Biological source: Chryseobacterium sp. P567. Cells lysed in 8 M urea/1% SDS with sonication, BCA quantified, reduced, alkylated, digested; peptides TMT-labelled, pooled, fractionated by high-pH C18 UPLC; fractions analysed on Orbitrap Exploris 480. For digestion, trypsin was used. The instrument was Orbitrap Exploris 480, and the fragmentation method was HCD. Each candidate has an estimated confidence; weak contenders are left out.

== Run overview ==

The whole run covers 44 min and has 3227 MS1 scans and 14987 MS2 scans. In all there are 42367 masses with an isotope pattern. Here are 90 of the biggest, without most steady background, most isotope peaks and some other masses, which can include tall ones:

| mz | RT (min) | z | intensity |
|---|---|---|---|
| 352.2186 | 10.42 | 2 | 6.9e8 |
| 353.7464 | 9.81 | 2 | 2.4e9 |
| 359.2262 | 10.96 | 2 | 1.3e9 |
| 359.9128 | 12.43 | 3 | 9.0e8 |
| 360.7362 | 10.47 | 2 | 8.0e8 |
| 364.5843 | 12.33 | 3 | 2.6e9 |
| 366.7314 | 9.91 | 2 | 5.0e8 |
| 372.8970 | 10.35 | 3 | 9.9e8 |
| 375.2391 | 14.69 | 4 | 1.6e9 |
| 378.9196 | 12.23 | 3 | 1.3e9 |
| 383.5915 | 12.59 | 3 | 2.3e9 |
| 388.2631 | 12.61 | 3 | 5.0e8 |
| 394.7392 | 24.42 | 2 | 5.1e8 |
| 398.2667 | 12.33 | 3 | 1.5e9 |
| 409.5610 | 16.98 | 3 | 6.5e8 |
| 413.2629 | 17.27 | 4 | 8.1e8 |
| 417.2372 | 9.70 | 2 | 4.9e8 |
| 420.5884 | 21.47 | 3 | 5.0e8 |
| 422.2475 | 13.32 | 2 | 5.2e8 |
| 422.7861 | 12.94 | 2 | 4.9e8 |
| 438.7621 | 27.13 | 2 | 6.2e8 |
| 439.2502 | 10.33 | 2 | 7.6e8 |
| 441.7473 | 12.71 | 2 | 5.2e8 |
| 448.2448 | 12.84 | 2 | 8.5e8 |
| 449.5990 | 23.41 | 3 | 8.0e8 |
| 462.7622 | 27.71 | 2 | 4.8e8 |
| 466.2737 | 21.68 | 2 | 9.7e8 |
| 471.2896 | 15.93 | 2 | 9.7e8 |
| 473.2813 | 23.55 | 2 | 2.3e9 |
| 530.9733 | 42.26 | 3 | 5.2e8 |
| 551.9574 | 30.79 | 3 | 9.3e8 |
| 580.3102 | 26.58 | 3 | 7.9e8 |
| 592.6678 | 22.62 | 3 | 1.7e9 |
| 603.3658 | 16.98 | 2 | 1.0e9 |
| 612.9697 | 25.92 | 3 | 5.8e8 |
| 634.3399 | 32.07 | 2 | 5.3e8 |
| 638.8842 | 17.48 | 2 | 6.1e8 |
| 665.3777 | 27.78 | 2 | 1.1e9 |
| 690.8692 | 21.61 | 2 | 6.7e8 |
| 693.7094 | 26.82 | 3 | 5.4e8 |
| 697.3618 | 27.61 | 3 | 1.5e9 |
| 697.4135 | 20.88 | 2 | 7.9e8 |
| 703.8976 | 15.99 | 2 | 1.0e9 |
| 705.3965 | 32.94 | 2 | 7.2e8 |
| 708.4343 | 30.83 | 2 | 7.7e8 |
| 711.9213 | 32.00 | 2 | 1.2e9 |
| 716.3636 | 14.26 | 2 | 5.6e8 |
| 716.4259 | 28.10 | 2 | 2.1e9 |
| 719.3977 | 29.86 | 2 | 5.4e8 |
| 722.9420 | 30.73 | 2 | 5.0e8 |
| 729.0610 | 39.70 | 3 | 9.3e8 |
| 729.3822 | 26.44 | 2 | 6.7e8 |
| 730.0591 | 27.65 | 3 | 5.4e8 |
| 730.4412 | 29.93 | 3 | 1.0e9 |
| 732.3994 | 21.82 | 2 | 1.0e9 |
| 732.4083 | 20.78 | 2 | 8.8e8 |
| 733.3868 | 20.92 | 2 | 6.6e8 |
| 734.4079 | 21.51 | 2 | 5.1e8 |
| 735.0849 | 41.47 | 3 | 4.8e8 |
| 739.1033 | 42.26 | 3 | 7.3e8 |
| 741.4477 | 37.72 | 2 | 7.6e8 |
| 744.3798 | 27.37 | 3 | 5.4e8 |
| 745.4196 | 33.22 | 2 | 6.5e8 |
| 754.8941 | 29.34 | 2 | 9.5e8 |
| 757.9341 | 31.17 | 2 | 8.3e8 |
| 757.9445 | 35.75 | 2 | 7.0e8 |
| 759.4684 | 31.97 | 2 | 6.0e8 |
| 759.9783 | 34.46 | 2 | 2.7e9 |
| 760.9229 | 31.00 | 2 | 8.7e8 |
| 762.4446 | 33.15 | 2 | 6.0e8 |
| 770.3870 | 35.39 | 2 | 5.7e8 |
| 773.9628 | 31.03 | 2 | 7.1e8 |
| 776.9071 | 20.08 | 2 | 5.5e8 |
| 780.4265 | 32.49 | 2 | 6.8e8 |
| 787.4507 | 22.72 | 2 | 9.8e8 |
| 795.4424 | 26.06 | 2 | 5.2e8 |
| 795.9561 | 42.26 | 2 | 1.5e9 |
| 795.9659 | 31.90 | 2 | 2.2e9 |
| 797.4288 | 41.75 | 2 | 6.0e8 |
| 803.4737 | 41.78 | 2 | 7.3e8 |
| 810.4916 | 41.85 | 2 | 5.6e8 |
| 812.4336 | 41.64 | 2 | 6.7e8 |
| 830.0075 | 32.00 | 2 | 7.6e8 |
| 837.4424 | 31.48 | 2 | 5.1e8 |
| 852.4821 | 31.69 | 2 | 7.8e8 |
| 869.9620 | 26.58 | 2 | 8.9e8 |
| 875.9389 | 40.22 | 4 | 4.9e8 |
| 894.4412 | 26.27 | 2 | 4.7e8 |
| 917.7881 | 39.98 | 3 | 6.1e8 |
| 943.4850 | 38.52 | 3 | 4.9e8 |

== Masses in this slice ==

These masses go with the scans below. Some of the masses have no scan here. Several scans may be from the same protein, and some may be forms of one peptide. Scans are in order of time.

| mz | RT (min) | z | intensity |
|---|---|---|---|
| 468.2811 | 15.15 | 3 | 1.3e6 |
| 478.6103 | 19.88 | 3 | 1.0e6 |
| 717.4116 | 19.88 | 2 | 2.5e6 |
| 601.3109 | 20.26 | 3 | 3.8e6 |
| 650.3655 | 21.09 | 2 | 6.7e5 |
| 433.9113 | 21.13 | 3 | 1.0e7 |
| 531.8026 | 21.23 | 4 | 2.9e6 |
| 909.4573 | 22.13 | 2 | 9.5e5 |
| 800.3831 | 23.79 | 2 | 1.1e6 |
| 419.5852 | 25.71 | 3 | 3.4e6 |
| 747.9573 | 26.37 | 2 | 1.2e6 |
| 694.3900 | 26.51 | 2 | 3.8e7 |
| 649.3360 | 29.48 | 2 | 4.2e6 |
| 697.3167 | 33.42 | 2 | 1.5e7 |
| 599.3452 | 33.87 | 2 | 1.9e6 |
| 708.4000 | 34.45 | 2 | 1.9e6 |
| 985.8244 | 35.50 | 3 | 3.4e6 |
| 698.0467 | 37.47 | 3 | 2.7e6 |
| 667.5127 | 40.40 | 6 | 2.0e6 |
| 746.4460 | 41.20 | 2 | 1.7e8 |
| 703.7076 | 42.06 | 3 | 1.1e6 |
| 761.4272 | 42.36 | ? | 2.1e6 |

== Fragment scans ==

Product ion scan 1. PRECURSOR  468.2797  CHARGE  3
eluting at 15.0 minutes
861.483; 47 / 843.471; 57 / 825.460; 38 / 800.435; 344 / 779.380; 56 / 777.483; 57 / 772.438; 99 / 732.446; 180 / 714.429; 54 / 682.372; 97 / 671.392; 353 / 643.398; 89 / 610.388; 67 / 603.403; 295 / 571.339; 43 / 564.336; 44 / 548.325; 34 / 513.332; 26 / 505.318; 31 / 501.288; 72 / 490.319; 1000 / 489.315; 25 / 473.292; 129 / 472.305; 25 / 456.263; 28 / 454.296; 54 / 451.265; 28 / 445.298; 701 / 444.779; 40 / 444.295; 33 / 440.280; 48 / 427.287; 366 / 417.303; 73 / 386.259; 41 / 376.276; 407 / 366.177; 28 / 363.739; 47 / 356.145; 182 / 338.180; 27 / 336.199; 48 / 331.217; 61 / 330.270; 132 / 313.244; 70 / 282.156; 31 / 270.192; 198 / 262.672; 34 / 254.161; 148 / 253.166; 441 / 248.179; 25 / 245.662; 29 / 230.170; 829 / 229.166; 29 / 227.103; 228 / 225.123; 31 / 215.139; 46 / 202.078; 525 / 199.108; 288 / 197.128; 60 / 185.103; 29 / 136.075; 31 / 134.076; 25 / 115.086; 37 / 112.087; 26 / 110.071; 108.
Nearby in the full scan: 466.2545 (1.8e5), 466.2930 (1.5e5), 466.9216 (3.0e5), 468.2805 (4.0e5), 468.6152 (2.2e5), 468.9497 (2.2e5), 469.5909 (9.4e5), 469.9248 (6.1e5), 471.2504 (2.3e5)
Peptide: K(+229.16)SPEEINK(+229.16)
Posterior probability: 75%
Also possible: (+229.16)-KSPEEINK(+229.16) 10%
Peaks accounted for (top candidate): 490.32 -> y(2); 230.17 -> intact tag; 445.30 -> b(2); 376.28 -> y(1); 427.29 -> b(2)-H2O; 671.39 -> b(4); 800.44 -> b(5); 603.40 -> y(3); 199.11 -> int PE-CO; 227.10 -> int PE; 356.15 -> int PEE; 732.45 -> y(4); 330.27 -> a(1); 473.29 -> y(2)-NH3; 772.44 -> a(5); 643.40 -> a(4); 417.30 -> a(2); 843.47 -> y(5)-H2O; 714.43 -> y(4)-H2O; 336.20 -> b(4) 2+; 861.48 -> y(5); 262.67 -> b(3)-H2O 2+; 245.66 -> y(2) 2+; 472.31 -> y(2)-H2O

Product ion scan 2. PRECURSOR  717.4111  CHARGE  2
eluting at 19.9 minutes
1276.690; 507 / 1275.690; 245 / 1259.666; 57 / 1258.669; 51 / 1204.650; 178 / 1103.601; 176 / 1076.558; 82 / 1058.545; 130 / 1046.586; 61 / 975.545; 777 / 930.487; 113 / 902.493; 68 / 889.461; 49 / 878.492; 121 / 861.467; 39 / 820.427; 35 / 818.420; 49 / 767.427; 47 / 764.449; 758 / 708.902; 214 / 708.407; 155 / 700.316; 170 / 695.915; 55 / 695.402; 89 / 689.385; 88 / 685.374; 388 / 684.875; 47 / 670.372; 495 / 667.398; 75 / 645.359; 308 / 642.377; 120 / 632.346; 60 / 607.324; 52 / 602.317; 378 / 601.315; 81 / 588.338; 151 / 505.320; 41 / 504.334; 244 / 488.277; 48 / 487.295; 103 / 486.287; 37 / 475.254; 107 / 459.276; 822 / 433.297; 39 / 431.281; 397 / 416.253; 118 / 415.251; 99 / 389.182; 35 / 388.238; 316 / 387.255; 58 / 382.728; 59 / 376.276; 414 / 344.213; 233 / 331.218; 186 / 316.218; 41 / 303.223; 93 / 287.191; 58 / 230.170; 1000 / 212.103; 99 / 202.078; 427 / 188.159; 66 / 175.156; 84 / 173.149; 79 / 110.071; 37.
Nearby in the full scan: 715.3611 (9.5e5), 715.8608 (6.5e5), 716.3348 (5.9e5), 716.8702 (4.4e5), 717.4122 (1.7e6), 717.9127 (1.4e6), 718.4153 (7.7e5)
Peptide: (+229.16)-TGAPNPYQK(+229.16)
Posterior probability: 99%
Peaks accounted for: 230.17 -> intact tag; 459.28 -> b(3); 975.55 -> y(6); 764.45 -> y(4); 670.37 -> b(5); 376.28 -> y(1); 431.28 -> a(3); 388.24 -> b(2); 504.33 -> y(2); 708.90 -> prec-NH3 2+; 331.22 -> b(1); 1103.60 -> y(8); 708.41 -> prec-H2O 2+; 1058.55 -> b(8); 878.49 -> y(5); 642.38 -> a(5); 930.49 -> b(7); 212.10 -> int PN; 303.22 -> a(1); 667.40 -> y(3); 902.49 -> a(7); 1046.59 -> y(7); 382.73 -> y(4) 2+; 488.28 -> y(6) 2+; 767.43 -> b(6); 861.47 -> y(5)-NH3; 389.18 -> int PYQ

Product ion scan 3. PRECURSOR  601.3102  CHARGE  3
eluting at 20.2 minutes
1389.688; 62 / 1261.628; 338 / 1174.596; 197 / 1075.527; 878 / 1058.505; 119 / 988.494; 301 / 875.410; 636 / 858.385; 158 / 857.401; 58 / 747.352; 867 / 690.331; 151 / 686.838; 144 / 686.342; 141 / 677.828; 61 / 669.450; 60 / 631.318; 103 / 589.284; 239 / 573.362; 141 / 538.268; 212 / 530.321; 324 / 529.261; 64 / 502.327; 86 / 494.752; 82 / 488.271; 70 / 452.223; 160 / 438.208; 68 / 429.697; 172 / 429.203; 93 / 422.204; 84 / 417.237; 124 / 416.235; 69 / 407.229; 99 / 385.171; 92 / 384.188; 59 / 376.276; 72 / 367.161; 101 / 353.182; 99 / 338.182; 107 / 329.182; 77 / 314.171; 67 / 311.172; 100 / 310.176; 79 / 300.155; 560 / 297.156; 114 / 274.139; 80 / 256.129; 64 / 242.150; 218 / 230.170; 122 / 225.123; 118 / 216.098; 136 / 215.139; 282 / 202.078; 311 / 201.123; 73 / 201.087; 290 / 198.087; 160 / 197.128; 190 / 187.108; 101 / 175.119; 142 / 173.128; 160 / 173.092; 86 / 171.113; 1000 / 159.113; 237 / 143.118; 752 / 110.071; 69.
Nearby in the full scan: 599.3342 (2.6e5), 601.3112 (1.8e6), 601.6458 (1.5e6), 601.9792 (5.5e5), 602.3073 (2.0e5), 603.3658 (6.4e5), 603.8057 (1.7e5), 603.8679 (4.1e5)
Peptide: VAEIQSVSLQGTHNYR
Posterior probability: 99%
Peaks accounted for: 171.11 -> b(2); 1075.53 -> y(9); 747.35 -> y(6); 143.12 -> a(2); 875.41 -> y(7); 300.16 -> b(3); 1261.63 -> y(11); 988.49 -> y(8); 201.09 -> int AE; 589.28 -> y(4); 159.11 -> int SV-CO; 242.15 -> int IQ; 538.27 -> y(9) 2+; 1174.60 -> y(10); 429.70 -> y(7)-NH3 2+; 173.13 -> int SL-CO; 452.22 -> y(3); 198.09 -> int QS-H2O; 858.39 -> y(7)-NH3; 690.33 -> y(5); 686.84 -> y(12)-NH3 2+; 175.12 -> y(1); 686.34 -> y(12)-H2O 2+; 216.10 -> int QS; 1058.51 -> y(9)-NH3; 338.18 -> y(2); 631.32 -> y(11) 2+; 187.11 -> int SV; 311.17 -> int IQS-H2O; 429.20 -> y(7)-H2O 2+; 173.09 -> int AE-CO; 494.75 -> y(8) 2+; 274.14 -> int SVS; 329.18 -> int IQS; 201.12 -> int SL; 110.07 -> imm H; 438.21 -> y(7) 2+; 314.17 -> int AEI; 256.13 -> int SVS-H2O; 529.26 -> y(9)-H2O 2+; 1389.69 -> y(12); 857.40 -> y(7)-H2O

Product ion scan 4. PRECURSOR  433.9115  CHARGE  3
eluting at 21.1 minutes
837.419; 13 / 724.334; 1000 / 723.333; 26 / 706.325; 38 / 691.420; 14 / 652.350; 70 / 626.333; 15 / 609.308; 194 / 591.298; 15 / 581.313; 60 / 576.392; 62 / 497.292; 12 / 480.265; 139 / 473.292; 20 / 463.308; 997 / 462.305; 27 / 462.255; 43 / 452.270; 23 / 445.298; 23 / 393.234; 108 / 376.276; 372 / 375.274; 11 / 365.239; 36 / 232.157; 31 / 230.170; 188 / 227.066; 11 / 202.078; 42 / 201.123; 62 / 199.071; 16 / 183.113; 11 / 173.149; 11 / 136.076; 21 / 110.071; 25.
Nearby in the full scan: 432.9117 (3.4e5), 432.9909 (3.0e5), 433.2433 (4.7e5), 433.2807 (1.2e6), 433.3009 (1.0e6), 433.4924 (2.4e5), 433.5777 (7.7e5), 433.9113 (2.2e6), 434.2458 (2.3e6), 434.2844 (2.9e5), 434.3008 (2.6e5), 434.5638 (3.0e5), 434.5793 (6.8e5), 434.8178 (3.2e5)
Peptide: (+229.16)-YSEDISK(+229.16)
Posterior probability: 90%
Peaks accounted for: 724.33 -> b(4); 463.31 -> y(2); 376.28 -> y(1); 609.31 -> b(3); 230.17 -> intact tag; 480.27 -> b(2); 393.23 -> b(1); 201.12 -> int IS; 576.39 -> y(3); 581.31 -> a(3); 462.26 -> b(2)-H2O; 706.33 -> b(4)-H2O; 365.24 -> a(1); 232.16 -> y(2) 2+; 445.30 -> y(2)-H2O; 452.27 -> a(2); 136.08 -> imm Y; 591.30 -> b(3)-H2O; 691.42 -> y(4); 837.42 -> b(5); 183.11 -> int IS-H2O

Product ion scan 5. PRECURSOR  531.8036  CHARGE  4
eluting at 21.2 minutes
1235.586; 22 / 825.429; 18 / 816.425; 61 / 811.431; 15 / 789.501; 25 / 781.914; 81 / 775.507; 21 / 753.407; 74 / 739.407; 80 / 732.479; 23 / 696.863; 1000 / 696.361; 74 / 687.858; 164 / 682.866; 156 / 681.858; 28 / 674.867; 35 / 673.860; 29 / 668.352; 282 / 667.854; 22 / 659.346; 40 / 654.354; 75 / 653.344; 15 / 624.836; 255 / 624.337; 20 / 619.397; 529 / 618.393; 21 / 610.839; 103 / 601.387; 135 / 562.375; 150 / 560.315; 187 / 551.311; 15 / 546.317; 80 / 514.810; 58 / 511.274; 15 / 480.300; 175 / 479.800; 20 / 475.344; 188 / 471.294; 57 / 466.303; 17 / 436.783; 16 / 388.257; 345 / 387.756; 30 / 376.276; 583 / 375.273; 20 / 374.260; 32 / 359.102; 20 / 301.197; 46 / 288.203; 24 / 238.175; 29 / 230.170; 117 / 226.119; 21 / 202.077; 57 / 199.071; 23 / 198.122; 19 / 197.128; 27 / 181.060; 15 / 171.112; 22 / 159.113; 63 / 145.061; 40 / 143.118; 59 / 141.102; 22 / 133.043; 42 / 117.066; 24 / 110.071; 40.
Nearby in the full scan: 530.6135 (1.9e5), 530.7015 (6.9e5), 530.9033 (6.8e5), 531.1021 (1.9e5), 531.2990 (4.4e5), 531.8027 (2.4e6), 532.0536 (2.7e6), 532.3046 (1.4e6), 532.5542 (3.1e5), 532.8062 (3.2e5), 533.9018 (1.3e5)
Peptide: (+229.16)-STK(+229.16)PSC(+57.02)ESGIGSVK(+229.16)
Posterior probability: 99%
Peaks accounted for: 696.86 -> b(9) 2+; 376.28 -> y(1); 619.40 -> y(4); 388.26 -> b(3) 2+; 668.35 -> b(8) 2+; 624.84 -> b(7) 2+; 475.34 -> y(2); 560.32 -> b(6) 2+; 480.30 -> b(5) 2+; 687.86 -> b(9)-H2O 2+; 562.38 -> y(3); 601.39 -> y(4)-H2O; 230.17 -> intact tag; 781.91 -> b(11) 2+; 753.41 -> b(10) 2+; 816.43 -> b(12)-H2O 2+; 143.12 -> int GI-CO; 471.29 -> b(5)-H2O 2+; 301.20 -> y(4)-H2O 2+; 133.04 -> imm C(cam); 659.35 -> b(8)-H2O 2+; 145.06 -> int SG; 238.18 -> y(2) 2+; 789.50 -> y(6); 117.07 -> int SG-CO; 732.48 -> y(5); 171.11 -> int GI; 775.51 -> b(3); 825.43 -> b(12) 2+; 436.78 -> b(4) 2+; 551.31 -> b(6)-H2O 2+

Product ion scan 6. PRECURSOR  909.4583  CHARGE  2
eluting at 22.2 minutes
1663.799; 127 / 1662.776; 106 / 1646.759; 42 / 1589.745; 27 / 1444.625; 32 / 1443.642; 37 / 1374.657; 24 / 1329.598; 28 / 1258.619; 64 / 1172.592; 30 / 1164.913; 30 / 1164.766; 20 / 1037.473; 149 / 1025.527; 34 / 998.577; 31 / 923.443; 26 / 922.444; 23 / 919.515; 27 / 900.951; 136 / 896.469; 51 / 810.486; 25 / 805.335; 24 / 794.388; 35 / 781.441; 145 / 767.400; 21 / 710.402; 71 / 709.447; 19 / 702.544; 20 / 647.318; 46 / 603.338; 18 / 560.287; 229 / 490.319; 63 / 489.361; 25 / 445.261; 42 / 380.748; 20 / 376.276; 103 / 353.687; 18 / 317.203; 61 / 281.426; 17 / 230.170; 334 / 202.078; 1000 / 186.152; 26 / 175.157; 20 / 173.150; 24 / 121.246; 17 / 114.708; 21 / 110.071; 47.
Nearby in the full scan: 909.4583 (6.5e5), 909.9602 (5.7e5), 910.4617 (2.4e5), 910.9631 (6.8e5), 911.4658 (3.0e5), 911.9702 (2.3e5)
Peptide: (+229.16)-SQDSFQDAGYNK(+229.16)
Posterior probability: 99%
Peaks accounted for: 230.17 -> intact tag; 560.29 -> b(3); 1037.47 -> b(7); 781.44 -> y(5); 900.95 -> prec-NH3 2+; 376.28 -> y(1); 710.40 -> y(4); 1258.62 -> y(9); 490.32 -> y(2); 317.20 -> b(1); 896.47 -> y(6); 647.32 -> b(4); 445.26 -> b(2); 794.39 -> b(5); 923.44 -> b(6) 13C; 922.44 -> b(6)

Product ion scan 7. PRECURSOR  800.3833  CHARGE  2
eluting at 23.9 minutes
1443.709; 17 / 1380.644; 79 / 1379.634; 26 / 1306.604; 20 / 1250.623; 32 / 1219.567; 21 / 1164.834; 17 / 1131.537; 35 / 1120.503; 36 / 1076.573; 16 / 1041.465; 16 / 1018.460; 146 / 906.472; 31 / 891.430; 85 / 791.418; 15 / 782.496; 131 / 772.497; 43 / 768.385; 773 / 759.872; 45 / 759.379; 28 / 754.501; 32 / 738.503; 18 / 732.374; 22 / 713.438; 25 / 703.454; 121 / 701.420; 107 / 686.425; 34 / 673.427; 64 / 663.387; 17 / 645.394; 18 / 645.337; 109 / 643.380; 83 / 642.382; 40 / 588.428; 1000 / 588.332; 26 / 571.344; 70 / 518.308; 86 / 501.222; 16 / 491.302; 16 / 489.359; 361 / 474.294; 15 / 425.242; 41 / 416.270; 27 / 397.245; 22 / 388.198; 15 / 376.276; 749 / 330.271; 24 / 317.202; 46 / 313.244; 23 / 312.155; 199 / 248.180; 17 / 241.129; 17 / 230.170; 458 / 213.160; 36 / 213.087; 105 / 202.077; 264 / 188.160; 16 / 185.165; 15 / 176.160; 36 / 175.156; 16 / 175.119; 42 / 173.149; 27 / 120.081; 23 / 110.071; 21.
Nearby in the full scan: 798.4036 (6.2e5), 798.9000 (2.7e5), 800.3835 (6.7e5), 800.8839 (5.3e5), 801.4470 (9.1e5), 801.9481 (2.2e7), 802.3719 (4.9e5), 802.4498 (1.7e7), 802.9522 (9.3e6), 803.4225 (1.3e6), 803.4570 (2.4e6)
Peptide: (+229.16)-SVNDSGNDIFM(+15.99)R
Posterior probability: 65%
Peaks accounted for: 768.39 -> prec-CH4SO 2+; 230.17 -> intact tag; 1018.46 -> b(8); 645.34 -> b(4); 518.31 -> y(4)-CH4SO; 891.43 -> y(8)-CH4SO; 317.20 -> b(1); 175.12 -> y(1); 1120.50 -> y(10)-CH4SO; 1131.54 -> b(9); 416.27 -> b(2); 120.08 -> imm F; 732.37 -> b(5); 1219.57 -> y(11)-CH4SO

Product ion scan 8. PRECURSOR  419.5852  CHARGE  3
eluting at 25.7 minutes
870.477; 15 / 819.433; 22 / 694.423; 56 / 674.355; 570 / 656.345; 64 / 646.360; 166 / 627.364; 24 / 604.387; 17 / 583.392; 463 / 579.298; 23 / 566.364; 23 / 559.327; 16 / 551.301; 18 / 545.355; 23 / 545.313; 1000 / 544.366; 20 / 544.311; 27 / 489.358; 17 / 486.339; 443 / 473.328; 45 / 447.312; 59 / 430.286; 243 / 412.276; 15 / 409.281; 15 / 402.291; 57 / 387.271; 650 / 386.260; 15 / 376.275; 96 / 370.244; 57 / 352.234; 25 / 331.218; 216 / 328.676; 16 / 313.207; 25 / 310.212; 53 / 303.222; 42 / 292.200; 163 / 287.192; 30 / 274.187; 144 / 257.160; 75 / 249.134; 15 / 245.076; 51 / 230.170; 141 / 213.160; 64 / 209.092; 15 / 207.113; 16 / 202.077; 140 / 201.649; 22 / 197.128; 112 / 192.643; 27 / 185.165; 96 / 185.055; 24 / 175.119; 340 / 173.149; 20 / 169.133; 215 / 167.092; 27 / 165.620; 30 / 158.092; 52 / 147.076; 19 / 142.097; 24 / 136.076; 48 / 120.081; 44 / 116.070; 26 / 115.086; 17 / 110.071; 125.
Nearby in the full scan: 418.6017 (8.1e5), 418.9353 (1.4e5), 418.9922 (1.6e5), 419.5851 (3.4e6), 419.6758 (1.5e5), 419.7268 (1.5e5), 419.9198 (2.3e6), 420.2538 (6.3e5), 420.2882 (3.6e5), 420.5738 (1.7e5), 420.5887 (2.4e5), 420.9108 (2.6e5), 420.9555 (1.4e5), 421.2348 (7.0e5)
Peptide: (+229.16)-TVDEPVLVR
Posterior probability: 99%
Peaks accounted for: 545.31 -> b(3); 387.27 -> y(3); 674.36 -> b(4); 583.39 -> y(5); 486.34 -> y(4); 175.12 -> y(1); 430.29 -> b(2); 331.22 -> b(1); 169.13 -> int PV-CO; 646.36 -> a(4); 292.20 -> y(5) 2+; 274.19 -> y(2); 230.17 -> intact tag; 197.13 -> int PV; 185.17 -> int VL-CO; 257.16 -> y(2)-NH3; 213.16 -> int VL; 656.35 -> b(4)-H2O; 370.24 -> y(3)-NH3; 402.29 -> a(2); 694.42 -> y(6)-H2O; 310.21 -> int PVL; 158.09 -> y(1)-NH3; 245.08 -> int DE; 303.22 -> a(1); 566.36 -> y(5)-NH3; 412.28 -> b(2)-H2O; 870.48 -> b(6); 409.28 -> int PVLV

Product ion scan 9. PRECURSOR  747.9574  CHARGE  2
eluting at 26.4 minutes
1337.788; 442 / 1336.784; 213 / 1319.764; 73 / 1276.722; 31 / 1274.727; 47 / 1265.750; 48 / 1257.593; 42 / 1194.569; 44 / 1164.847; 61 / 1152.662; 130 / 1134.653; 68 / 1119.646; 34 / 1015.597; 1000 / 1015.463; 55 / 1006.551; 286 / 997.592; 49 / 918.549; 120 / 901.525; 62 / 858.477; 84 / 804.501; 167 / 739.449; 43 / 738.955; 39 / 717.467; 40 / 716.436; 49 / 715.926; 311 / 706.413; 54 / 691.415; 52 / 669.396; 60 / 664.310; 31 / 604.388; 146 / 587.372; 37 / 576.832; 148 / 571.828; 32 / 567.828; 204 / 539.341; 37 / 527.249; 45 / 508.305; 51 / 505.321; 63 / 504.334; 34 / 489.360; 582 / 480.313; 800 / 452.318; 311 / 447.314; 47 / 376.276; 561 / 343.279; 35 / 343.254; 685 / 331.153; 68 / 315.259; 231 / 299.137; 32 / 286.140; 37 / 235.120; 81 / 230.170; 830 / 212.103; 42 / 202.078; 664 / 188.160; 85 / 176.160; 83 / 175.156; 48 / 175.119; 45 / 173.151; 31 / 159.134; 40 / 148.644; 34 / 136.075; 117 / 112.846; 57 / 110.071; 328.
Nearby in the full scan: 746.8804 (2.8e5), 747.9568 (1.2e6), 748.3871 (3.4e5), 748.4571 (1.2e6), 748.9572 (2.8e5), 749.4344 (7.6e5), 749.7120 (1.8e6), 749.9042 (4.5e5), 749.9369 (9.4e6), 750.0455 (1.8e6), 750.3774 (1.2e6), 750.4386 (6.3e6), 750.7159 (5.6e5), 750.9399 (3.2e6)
Peptide: (+229.16)-LHPNSLDIK(+229.16)
Posterior probability: 99%
Peaks accounted for: 1015.60 -> y(7); 230.17 -> intact tag; 480.31 -> b(2); 343.25 -> b(1); 489.36 -> y(2); 376.28 -> y(1); 110.07 -> imm H; 452.32 -> a(2); 1006.55 -> b(7); 315.26 -> a(1); 567.83 -> y(8)-H2O 2+; 804.50 -> y(5); 576.83 -> y(8) 2+; 604.39 -> y(3); 1152.66 -> y(8); 918.55 -> y(6); 235.12 -> int HP; 1134.65 -> y(8)-H2O; 901.53 -> y(6)-NH3; 691.42 -> b(4); 508.31 -> y(7) 2+; 997.59 -> y(7)-H2O; 527.25 -> int PNSLD; 739.45 -> prec-NH3 2+; 212.10 -> int PN; 717.47 -> y(4); 738.96 -> prec-H2O 2+; 1119.65 -> b(8); 299.14 -> int PNS

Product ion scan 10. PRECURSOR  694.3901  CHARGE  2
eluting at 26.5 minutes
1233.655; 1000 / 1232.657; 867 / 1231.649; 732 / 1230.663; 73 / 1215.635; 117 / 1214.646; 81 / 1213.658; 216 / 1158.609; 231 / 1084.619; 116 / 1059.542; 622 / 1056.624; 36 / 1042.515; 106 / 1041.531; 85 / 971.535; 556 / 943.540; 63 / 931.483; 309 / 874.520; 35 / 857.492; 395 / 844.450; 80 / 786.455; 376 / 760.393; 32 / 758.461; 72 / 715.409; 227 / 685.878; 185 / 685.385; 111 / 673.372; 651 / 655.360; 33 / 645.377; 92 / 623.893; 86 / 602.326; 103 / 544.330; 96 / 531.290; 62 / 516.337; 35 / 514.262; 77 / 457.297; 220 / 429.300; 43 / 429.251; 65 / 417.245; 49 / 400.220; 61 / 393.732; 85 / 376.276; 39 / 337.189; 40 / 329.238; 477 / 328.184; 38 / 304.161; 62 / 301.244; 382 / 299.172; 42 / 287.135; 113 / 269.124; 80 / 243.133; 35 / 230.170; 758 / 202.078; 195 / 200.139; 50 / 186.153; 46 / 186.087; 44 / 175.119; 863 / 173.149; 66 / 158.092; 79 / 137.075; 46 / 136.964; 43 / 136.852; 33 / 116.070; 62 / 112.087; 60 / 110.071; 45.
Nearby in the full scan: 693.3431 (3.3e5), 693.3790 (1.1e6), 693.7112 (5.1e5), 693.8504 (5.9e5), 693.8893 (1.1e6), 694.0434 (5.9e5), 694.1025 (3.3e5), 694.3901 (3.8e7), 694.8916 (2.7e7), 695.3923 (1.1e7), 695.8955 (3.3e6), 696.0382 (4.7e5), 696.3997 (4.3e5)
Peptide: (+229.16)-VQSEIANIER
Posterior probability: 99%
Peaks accounted for: 175.12 -> y(1); 230.17 -> intact tag; 673.37 -> b(4); 1059.54 -> y(9); 971.54 -> b(7); 329.24 -> b(1); 857.49 -> b(6); 301.24 -> a(1); 786.46 -> b(5); 931.48 -> y(8); 715.41 -> y(6); 457.30 -> b(2); 1213.66 -> b(9); 685.88 -> prec-NH3 2+; 1084.62 -> b(8); 287.14 -> y(2)-NH3; 685.39 -> prec-H2O 2+; 1042.52 -> y(9)-NH3; 602.33 -> y(5); 544.33 -> b(3); 645.38 -> a(4); 1041.53 -> y(9)-H2O; 844.45 -> y(7); 158.09 -> y(1)-NH3; 514.26 -> y(4)-NH3; 758.46 -> a(5); 943.54 -> a(7); 304.16 -> y(2); 531.29 -> y(4); 400.22 -> y(3)-NH3; 112.09 -> imm R-NH3; 417.25 -> y(3); 186.09 -> int AN; 429.30 -> a(2); 299.17 -> int IAN; 1056.62 -> a(8); 516.34 -> a(3); 243.13 -> int EI; 655.36 -> b(4)-H2O

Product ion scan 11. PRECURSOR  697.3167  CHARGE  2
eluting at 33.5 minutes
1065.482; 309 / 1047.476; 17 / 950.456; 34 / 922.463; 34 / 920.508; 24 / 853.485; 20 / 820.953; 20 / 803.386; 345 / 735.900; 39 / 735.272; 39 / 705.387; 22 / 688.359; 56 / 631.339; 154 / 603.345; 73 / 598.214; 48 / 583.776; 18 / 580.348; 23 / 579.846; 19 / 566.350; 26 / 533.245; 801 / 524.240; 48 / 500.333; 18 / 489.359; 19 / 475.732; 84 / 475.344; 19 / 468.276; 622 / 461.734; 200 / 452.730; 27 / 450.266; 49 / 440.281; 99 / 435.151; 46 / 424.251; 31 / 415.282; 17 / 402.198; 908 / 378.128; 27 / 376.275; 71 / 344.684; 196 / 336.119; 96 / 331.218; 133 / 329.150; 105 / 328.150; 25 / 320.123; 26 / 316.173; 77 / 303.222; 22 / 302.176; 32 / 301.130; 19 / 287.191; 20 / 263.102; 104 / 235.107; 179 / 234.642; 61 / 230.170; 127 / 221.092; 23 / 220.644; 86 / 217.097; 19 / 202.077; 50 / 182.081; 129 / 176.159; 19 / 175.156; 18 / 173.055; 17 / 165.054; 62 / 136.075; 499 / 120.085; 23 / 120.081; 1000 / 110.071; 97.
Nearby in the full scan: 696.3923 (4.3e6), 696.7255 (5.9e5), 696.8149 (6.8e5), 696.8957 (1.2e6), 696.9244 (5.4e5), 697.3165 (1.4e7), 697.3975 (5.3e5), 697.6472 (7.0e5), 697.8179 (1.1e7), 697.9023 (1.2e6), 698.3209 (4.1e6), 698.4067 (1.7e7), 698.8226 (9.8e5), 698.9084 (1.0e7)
Peptide: (+229.16)-THYGDFDFY
Posterior probability: 99%
Peaks accounted for: 120.08 -> imm F; 402.20 -> b(5) 2+; 533.25 -> b(7) 2+; 468.28 -> b(2); 136.08 -> imm Y; 803.39 -> b(5); 1065.48 -> b(7); 344.68 -> b(4) 2+; 235.11 -> int DF-CO; 631.34 -> b(3); 331.22 -> b(1); 182.08 -> y(1); 230.17 -> intact tag; 329.15 -> y(2); 263.10 -> int DF; 440.28 -> a(2); 110.07 -> imm H; 336.12 -> int YGD; 475.73 -> b(6) 2+; 603.35 -> a(3); 688.36 -> b(4); 450.27 -> b(2)-H2O; 524.24 -> b(7)-H2O 2+; 435.15 -> int GDFD; 950.46 -> b(6); 922.46 -> a(6); 378.13 -> int DFD; 320.12 -> int GDF; 221.09 -> int YG; 303.22 -> a(1); 301.13 -> int HY; 1047.48 -> b(7)-H2O; 173.06 -> int GD

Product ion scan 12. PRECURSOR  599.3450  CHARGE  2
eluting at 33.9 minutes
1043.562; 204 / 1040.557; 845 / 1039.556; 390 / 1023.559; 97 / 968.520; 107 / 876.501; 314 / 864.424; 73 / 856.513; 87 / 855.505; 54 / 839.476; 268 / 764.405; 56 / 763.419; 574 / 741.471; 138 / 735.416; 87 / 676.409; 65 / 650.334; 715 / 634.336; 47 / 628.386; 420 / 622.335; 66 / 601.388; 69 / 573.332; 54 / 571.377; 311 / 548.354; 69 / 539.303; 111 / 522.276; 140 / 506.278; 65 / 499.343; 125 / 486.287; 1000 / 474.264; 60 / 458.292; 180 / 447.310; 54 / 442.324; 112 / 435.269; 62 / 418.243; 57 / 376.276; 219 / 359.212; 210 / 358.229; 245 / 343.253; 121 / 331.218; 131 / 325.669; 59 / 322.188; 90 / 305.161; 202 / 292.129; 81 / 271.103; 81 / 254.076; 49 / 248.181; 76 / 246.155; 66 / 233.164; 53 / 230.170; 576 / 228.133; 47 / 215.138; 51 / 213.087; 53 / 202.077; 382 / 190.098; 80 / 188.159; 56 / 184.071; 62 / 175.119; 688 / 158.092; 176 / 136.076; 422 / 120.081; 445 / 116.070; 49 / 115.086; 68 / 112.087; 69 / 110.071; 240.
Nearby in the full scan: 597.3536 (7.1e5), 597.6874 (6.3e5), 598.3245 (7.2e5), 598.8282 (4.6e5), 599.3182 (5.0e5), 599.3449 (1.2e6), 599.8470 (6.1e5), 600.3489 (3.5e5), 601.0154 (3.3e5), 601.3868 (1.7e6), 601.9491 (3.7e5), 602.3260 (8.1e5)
Peptide: (+229.16)-EYQILFR
Posterior probability: 99%
Peaks accounted for: 650.33 -> b(3); 175.12 -> y(1); 230.17 -> intact tag; 763.42 -> b(4); 120.08 -> imm F; 136.08 -> imm Y; 876.50 -> b(5); 839.48 -> y(6); 359.21 -> b(1); 305.16 -> y(2)-NH3; 158.09 -> y(1)-NH3; 522.28 -> b(2); 331.22 -> a(1); 1023.56 -> b(6); 322.19 -> y(2); 548.35 -> y(4); 112.09 -> imm R-NH3; 622.34 -> a(3); 676.41 -> y(5); 435.27 -> y(3); 418.24 -> y(3)-NH3

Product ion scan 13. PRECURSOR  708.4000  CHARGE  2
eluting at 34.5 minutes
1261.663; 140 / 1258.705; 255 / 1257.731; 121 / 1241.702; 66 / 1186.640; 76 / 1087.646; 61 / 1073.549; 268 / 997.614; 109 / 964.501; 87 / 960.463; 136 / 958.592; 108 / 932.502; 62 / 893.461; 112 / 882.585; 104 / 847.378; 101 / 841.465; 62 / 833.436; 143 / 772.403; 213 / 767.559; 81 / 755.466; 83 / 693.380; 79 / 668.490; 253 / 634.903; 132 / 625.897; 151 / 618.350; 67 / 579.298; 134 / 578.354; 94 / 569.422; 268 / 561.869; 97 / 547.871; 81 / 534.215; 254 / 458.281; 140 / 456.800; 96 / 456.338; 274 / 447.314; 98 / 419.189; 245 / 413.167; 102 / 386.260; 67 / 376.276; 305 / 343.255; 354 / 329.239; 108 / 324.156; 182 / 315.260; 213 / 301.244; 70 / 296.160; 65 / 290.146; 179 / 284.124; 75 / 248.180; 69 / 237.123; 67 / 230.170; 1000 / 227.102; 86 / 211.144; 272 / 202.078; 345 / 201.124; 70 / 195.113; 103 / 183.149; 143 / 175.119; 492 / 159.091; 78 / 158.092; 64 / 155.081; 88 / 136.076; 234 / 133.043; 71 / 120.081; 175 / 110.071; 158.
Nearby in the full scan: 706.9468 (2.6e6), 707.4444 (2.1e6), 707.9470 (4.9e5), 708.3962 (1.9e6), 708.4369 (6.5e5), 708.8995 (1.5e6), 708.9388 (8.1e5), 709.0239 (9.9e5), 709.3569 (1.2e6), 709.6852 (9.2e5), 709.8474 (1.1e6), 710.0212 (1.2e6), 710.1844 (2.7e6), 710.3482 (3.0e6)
Peptide: (+229.16)-IIIVVDDEDR
Posterior probability: 99%
Peaks accounted for: 230.17 -> intact tag; 175.12 -> y(1); 343.26 -> b(1); 456.34 -> b(2); 1073.55 -> y(9); 569.42 -> b(3); 534.22 -> y(4); 668.49 -> b(4); 419.19 -> y(3); 315.26 -> a(1); 290.15 -> y(2); 960.46 -> y(8); 997.61 -> b(7); 882.59 -> b(6); 847.38 -> y(7); 767.56 -> b(5); 158.09 -> y(1)-NH3

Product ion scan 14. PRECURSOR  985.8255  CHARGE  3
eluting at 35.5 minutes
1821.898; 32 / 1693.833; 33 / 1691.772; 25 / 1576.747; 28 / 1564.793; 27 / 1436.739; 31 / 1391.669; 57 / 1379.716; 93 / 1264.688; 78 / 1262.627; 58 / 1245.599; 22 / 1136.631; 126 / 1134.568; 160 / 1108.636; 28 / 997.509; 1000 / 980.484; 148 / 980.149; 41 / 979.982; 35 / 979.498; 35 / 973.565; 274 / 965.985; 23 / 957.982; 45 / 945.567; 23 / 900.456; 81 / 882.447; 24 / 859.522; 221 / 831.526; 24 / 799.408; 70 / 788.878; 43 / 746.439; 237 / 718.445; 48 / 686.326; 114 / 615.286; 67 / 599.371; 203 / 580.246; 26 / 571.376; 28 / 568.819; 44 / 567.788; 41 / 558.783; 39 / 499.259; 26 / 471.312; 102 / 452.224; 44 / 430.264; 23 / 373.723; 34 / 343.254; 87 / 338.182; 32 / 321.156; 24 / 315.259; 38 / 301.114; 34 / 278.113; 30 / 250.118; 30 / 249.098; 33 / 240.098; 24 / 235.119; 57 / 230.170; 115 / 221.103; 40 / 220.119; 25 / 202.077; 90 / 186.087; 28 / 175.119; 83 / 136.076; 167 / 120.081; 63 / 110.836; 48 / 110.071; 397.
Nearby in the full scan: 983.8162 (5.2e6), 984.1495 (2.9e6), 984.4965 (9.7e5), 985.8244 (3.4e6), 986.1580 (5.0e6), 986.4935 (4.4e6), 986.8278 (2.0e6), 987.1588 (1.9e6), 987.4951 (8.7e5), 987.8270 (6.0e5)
Peptide: (+229.16)-LQQFLNYQDGQEQHPTLAYNYR
Posterior probability: 99%
Peaks accounted for: 997.51 -> y(8); 110.07 -> imm H; 973.57 -> b(6); 746.44 -> b(4); 859.52 -> b(5); 599.37 -> b(3); 136.08 -> imm Y; 1134.57 -> y(9); 980.48 -> y(8)-NH3; 1136.63 -> b(7); 230.17 -> intact tag; 686.33 -> y(5); 471.31 -> b(2); 1379.72 -> b(9); 343.25 -> b(1); 175.12 -> y(1); 900.46 -> y(7); 1264.69 -> b(8); 799.41 -> y(6); 615.29 -> y(4); 120.08 -> imm F; 1262.63 -> y(10); 235.12 -> int HP; 1391.67 -> y(11); 718.45 -> a(4); 452.22 -> y(3); 788.88 -> y(13) 2+; 567.79 -> y(9) 2+; 980.15 -> prec-NH3 3+; 558.78 -> y(9)-H2O 2+; 315.26 -> a(1); 979.50 -> y(8)-H2O; 979.98 -> b(14) 2+; 301.11 -> int QDG; 1693.83 -> b(12); 338.18 -> y(2); 1821.90 -> b(13); 1436.74 -> b(10); 250.12 -> int NY-CO; 278.11 -> int NY; 186.09 -> int GQ; 1576.75 -> y(13); 1108.64 -> a(7); 571.38 -> a(3); 1564.79 -> b(11); 499.26 -> y(8) 2+; 1691.77 -> y(14); 882.45 -> y(7)-H2O; 321.16 -> y(2)-NH3; 831.53 -> a(5); 945.57 -> a(6); 1245.60 -> y(10)-NH3

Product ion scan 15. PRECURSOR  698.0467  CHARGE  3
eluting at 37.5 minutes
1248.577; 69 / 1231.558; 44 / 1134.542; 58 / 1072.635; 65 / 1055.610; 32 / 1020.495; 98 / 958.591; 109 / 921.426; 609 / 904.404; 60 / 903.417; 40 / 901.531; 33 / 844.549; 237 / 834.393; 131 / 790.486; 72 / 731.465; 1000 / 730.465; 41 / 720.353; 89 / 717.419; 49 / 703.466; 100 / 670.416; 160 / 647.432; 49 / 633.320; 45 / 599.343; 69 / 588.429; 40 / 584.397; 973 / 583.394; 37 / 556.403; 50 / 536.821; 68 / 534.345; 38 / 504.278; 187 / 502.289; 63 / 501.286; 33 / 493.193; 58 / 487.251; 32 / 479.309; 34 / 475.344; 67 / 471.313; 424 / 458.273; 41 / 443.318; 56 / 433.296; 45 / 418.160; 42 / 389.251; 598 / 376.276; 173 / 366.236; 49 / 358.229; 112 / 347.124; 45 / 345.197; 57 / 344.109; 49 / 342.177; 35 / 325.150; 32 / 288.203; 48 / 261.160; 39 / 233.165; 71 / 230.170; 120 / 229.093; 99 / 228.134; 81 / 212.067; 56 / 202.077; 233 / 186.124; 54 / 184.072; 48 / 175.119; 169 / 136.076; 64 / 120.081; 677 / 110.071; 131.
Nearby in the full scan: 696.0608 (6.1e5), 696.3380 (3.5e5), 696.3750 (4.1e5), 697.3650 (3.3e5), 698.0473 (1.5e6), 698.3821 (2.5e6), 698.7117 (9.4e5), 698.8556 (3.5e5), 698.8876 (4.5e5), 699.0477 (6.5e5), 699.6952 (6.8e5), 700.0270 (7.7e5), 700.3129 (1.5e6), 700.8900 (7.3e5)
Peptide: (+229.16)-GAIIFINNVSNSEN(+0.98)TLR
Posterior probability: 99%
Peaks accounted for: 731.47 -> b(5); 584.40 -> b(4); 120.08 -> imm F; 921.43 -> y(8); 389.25 -> y(3); 471.31 -> b(3); 844.55 -> b(6); 504.28 -> y(4); 175.12 -> y(1); 834.39 -> y(7); 230.17 -> intact tag; 358.23 -> b(2); 958.59 -> b(7); 703.47 -> a(5); 229.09 -> int NN; 1020.50 -> y(9); 720.35 -> y(6); 228.13 -> int IN; 233.17 -> int IF-CO; 1248.58 -> y(11); 1072.64 -> b(8); 904.40 -> y(8)-NH3; 1134.54 -> y(10); 443.32 -> a(3); 186.12 -> y(3)-H2O 2+; 556.40 -> a(4); 288.20 -> y(2); 633.32 -> y(5); 1231.56 -> y(11)-NH3; 903.42 -> y(8)-H2O; 261.16 -> int IF; 342.18 -> int INN; 1055.61 -> b(8)-NH3; 487.25 -> y(4)-NH3

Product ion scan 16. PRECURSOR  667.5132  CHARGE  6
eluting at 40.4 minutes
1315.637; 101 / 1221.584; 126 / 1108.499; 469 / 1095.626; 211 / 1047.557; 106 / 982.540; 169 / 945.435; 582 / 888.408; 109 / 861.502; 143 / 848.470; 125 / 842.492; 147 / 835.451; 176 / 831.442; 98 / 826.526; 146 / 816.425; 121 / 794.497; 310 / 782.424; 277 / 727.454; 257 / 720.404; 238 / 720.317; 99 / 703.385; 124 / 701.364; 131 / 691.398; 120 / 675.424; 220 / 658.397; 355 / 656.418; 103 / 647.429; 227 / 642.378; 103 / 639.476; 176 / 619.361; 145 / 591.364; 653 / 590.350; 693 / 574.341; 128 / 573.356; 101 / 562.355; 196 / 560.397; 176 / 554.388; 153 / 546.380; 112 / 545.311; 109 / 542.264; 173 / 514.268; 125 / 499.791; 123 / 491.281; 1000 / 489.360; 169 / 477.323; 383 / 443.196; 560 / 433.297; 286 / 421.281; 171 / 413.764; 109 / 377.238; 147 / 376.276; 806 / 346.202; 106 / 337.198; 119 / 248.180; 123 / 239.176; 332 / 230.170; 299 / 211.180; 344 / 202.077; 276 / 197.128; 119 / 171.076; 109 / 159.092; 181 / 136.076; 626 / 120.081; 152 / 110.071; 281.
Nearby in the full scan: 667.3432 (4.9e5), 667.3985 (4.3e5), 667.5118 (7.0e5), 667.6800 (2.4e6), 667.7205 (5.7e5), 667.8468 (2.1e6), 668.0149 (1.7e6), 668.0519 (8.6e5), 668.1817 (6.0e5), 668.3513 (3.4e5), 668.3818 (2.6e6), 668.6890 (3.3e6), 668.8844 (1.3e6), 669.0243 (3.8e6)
Peptide: (+229.16)-FNVTSGMESLFLHEAIPGHHYQVSLQQENTK(+229.16)
Posterior probability: 90%
Peaks accounted for: 491.28 -> b(2); 376.28 -> y(1); 590.35 -> b(3); 591.36 -> y(3); 136.08 -> imm Y; 477.32 -> y(2); 230.17 -> intact tag; 110.07 -> imm H; 720.40 -> y(4); 562.36 -> a(3); 835.45 -> b(6); 120.08 -> imm F; 377.24 -> b(1); 574.34 -> y(3)-NH3; 848.47 -> y(5); 691.40 -> b(4); 545.31 -> y(7) 2+; 573.36 -> y(3)-H2O; 720.32 -> int PGHHYQ; 831.44 -> y(5)-NH3
Likely interfering peptide: (+229.16)-VVVEAVNGAAWDALK(+229.16)/3 at m/z 667.39, with 489.36 -> y(2); 560.40 -> y(3); 656.42 -> b(4); 675.42 -> y(4); 727.45 -> b(5); 826.53 -> b(6); 861.50 -> y(5)

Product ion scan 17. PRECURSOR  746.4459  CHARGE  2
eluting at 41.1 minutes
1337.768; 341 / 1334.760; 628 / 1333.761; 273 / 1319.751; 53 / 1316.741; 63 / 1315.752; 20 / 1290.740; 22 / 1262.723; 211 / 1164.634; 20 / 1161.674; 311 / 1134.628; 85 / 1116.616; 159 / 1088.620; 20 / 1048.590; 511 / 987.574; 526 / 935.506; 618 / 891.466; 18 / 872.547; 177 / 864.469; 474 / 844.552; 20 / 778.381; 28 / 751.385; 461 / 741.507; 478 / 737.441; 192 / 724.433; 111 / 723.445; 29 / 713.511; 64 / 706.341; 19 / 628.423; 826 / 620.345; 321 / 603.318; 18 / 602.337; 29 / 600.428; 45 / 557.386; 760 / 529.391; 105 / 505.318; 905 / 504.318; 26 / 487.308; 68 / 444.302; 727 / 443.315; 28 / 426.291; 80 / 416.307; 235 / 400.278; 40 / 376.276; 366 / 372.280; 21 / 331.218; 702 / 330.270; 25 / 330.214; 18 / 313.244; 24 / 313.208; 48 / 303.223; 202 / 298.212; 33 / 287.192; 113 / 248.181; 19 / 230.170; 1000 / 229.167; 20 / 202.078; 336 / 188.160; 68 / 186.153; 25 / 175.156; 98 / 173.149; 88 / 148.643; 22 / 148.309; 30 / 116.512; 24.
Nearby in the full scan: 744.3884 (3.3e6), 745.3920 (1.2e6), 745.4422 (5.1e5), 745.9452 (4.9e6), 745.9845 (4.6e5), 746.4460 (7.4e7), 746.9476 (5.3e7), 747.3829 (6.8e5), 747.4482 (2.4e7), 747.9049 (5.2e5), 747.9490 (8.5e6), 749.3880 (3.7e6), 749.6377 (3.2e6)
Peptide: (+229.16)-TILALMDEK(+229.16)
Posterior probability: 99%
Peaks accounted for: 230.17 -> intact tag; 505.32 -> y(2); 628.42 -> b(4); 557.39 -> b(3); 444.30 -> b(2); 331.22 -> b(1); 935.51 -> y(6); 987.57 -> b(7); 1048.59 -> y(7); 741.51 -> b(5); 864.47 -> y(5); 751.39 -> y(4); 376.28 -> y(1); 620.35 -> y(3); 1161.67 -> y(8); 416.31 -> a(2); 303.22 -> a(1); 737.44 -> prec-H2O 2+; 872.55 -> b(6); 1116.62 -> b(8); 529.39 -> a(3); 426.29 -> b(2)-H2O; 487.31 -> y(2)-H2O; 713.51 -> a(5); 600.43 -> a(4); 298.21 -> int ILA; 602.34 -> y(3)-H2O; 844.55 -> a(6); 1088.62 -> a(8); 603.32 -> y(3)-NH3

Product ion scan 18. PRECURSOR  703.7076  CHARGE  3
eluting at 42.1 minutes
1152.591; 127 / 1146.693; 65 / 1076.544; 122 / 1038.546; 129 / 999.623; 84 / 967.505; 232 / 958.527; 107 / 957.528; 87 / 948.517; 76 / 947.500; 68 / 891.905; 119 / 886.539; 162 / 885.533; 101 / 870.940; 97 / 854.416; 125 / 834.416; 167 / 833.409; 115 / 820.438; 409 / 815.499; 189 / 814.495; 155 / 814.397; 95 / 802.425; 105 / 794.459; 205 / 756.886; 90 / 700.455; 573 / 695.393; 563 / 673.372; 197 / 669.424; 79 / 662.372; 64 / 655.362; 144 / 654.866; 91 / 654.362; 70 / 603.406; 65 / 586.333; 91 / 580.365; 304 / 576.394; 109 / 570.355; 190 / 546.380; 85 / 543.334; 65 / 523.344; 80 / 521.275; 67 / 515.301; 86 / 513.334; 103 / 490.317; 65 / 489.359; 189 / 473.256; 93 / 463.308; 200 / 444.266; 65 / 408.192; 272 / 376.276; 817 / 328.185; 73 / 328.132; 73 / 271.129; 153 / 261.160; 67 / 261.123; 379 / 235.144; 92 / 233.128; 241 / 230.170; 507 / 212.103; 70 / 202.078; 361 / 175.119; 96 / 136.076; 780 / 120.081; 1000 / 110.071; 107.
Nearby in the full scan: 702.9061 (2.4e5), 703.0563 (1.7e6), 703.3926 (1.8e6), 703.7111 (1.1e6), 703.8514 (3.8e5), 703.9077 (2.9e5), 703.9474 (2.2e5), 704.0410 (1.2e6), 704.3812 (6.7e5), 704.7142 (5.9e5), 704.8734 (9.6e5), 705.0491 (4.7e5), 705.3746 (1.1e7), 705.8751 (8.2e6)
Peptide: (+229.16)-DQISFFANYVN(+0.98)GFK(+229.16)
Posterior probability: 99%
Peaks accounted for: 120.08 -> imm F; 376.28 -> y(1); 136.08 -> imm Y; 695.39 -> y(4); 230.17 -> intact tag; 820.44 -> b(5); 580.37 -> y(3); 967.51 -> b(6); 794.46 -> y(5); 673.37 -> b(4); 655.36 -> b(4)-H2O; 1038.55 -> b(7); 1152.59 -> b(8); 802.43 -> b(5)-H2O; 473.26 -> b(2); 957.53 -> y(6); 523.34 -> y(2)

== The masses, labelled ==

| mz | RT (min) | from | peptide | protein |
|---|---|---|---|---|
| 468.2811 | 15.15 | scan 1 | K(+229.16)SPEEINK(+229.16) (site uncertain) | DUF885 domain-containing protein (A0A411DRY4) |
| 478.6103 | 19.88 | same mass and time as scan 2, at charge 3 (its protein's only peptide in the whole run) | (+229.16)-TGAPNPYQK(+229.16) | T9SS type B sorting domain-containing protein (A0A411DTS7) (rests on one peptide) |
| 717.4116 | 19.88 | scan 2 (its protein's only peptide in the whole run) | (+229.16)-TGAPNPYQK(+229.16) | T9SS type B sorting domain-containing protein (A0A411DTS7) (rests on one peptide) |
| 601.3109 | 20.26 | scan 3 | VAEIQSVSLQGTHNYR | TonB-dependent receptor (A0A411DKR3) |
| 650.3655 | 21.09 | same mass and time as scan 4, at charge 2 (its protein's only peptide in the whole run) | (+229.16)-YSEDISK(+229.16) | Uncharacterized protein (A0A411DR84) (rests on one peptide) |
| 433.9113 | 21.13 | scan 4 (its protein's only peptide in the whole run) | (+229.16)-YSEDISK(+229.16) | Uncharacterized protein (A0A411DR84) (rests on one peptide) |
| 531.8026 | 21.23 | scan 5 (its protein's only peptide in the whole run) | (+229.16)-STK(+229.16)PSC(+57.02)ESGIGSVK(+229.16) | DUF1508 domain-containing protein (A0A411DTM2) (rests on one peptide) |
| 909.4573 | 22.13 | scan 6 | (+229.16)-SQDSFQDAGYNK(+229.16) | TonB-dependent receptor (A0A411DKR3) |
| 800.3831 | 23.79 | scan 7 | (+229.16)-SVNDSGNDIFM(+15.99)R (uncertain) | TonB-dependent receptor (A0A411DKR3), if the peptide is right |
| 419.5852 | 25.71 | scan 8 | (+229.16)-TVDEPVLVR | ribB |
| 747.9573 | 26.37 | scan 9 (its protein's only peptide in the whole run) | (+229.16)-LHPNSLDIK(+229.16) | Uncharacterized protein (A0A0N0IVI6) (rests on one peptide) |
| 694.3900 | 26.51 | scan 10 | (+229.16)-VQSEIANIER | TonB-dependent receptor (A0A411DKR3) |
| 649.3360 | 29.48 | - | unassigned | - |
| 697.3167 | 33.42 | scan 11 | (+229.16)-THYGDFDFY | ribB |
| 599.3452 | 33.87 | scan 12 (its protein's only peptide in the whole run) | (+229.16)-EYQILFR | TraB/GumN family protein (A0A411DP15) (rests on one peptide) |
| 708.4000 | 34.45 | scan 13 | (+229.16)-IIIVVDDEDR | ribB |
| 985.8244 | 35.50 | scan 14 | (+229.16)-LQQFLNYQDGQEQHPTLAYNYR | ribB |
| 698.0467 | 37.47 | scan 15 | (+229.16)-GAIIFINNVSNSEN(+0.98)TLR | ribB |
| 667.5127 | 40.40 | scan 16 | (+229.16)-FNVTSGMESLFLHEAIPGHHYQVSLQQENTK(+229.16) | a variant or close relative of DUF885 domain-containing protein (A0A411DRY4) |
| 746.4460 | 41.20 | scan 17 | (+229.16)-TILALMDEK(+229.16) | ribB |
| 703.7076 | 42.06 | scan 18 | (+229.16)-DQISFFANYVN(+0.98)GFK(+229.16) | TonB-dependent receptor (A0A411DKR3) |
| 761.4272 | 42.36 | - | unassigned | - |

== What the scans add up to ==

- Scans 1 and 16: 2 peptides of DUF885 domain-containing protein (EU348_18890, A0A411DRY4, Chryseobacterium indologenes) or of its close relatives.
- Scans 3, 6, 10 and 18: 4 peptides of TonB-dependent receptor (EU348_07110, A0A411DKR3, Chryseobacterium indologenes). These scans cover residues 26-41, 122-131, 205-216 and 498-511 of its 716 residues. Scan 7 may belong here too.
- Scans 8, 11, 13, 14, 15 and 17: 6 peptides of 3,4-dihydroxy-2-butanone 4-phosphate synthase (ribB, A0A411DK72, Chryseobacterium indologenes). These scans cover residues 21-30, 111-119, 220-228, 248-256, 291-307 and 309-330 of its 373 residues.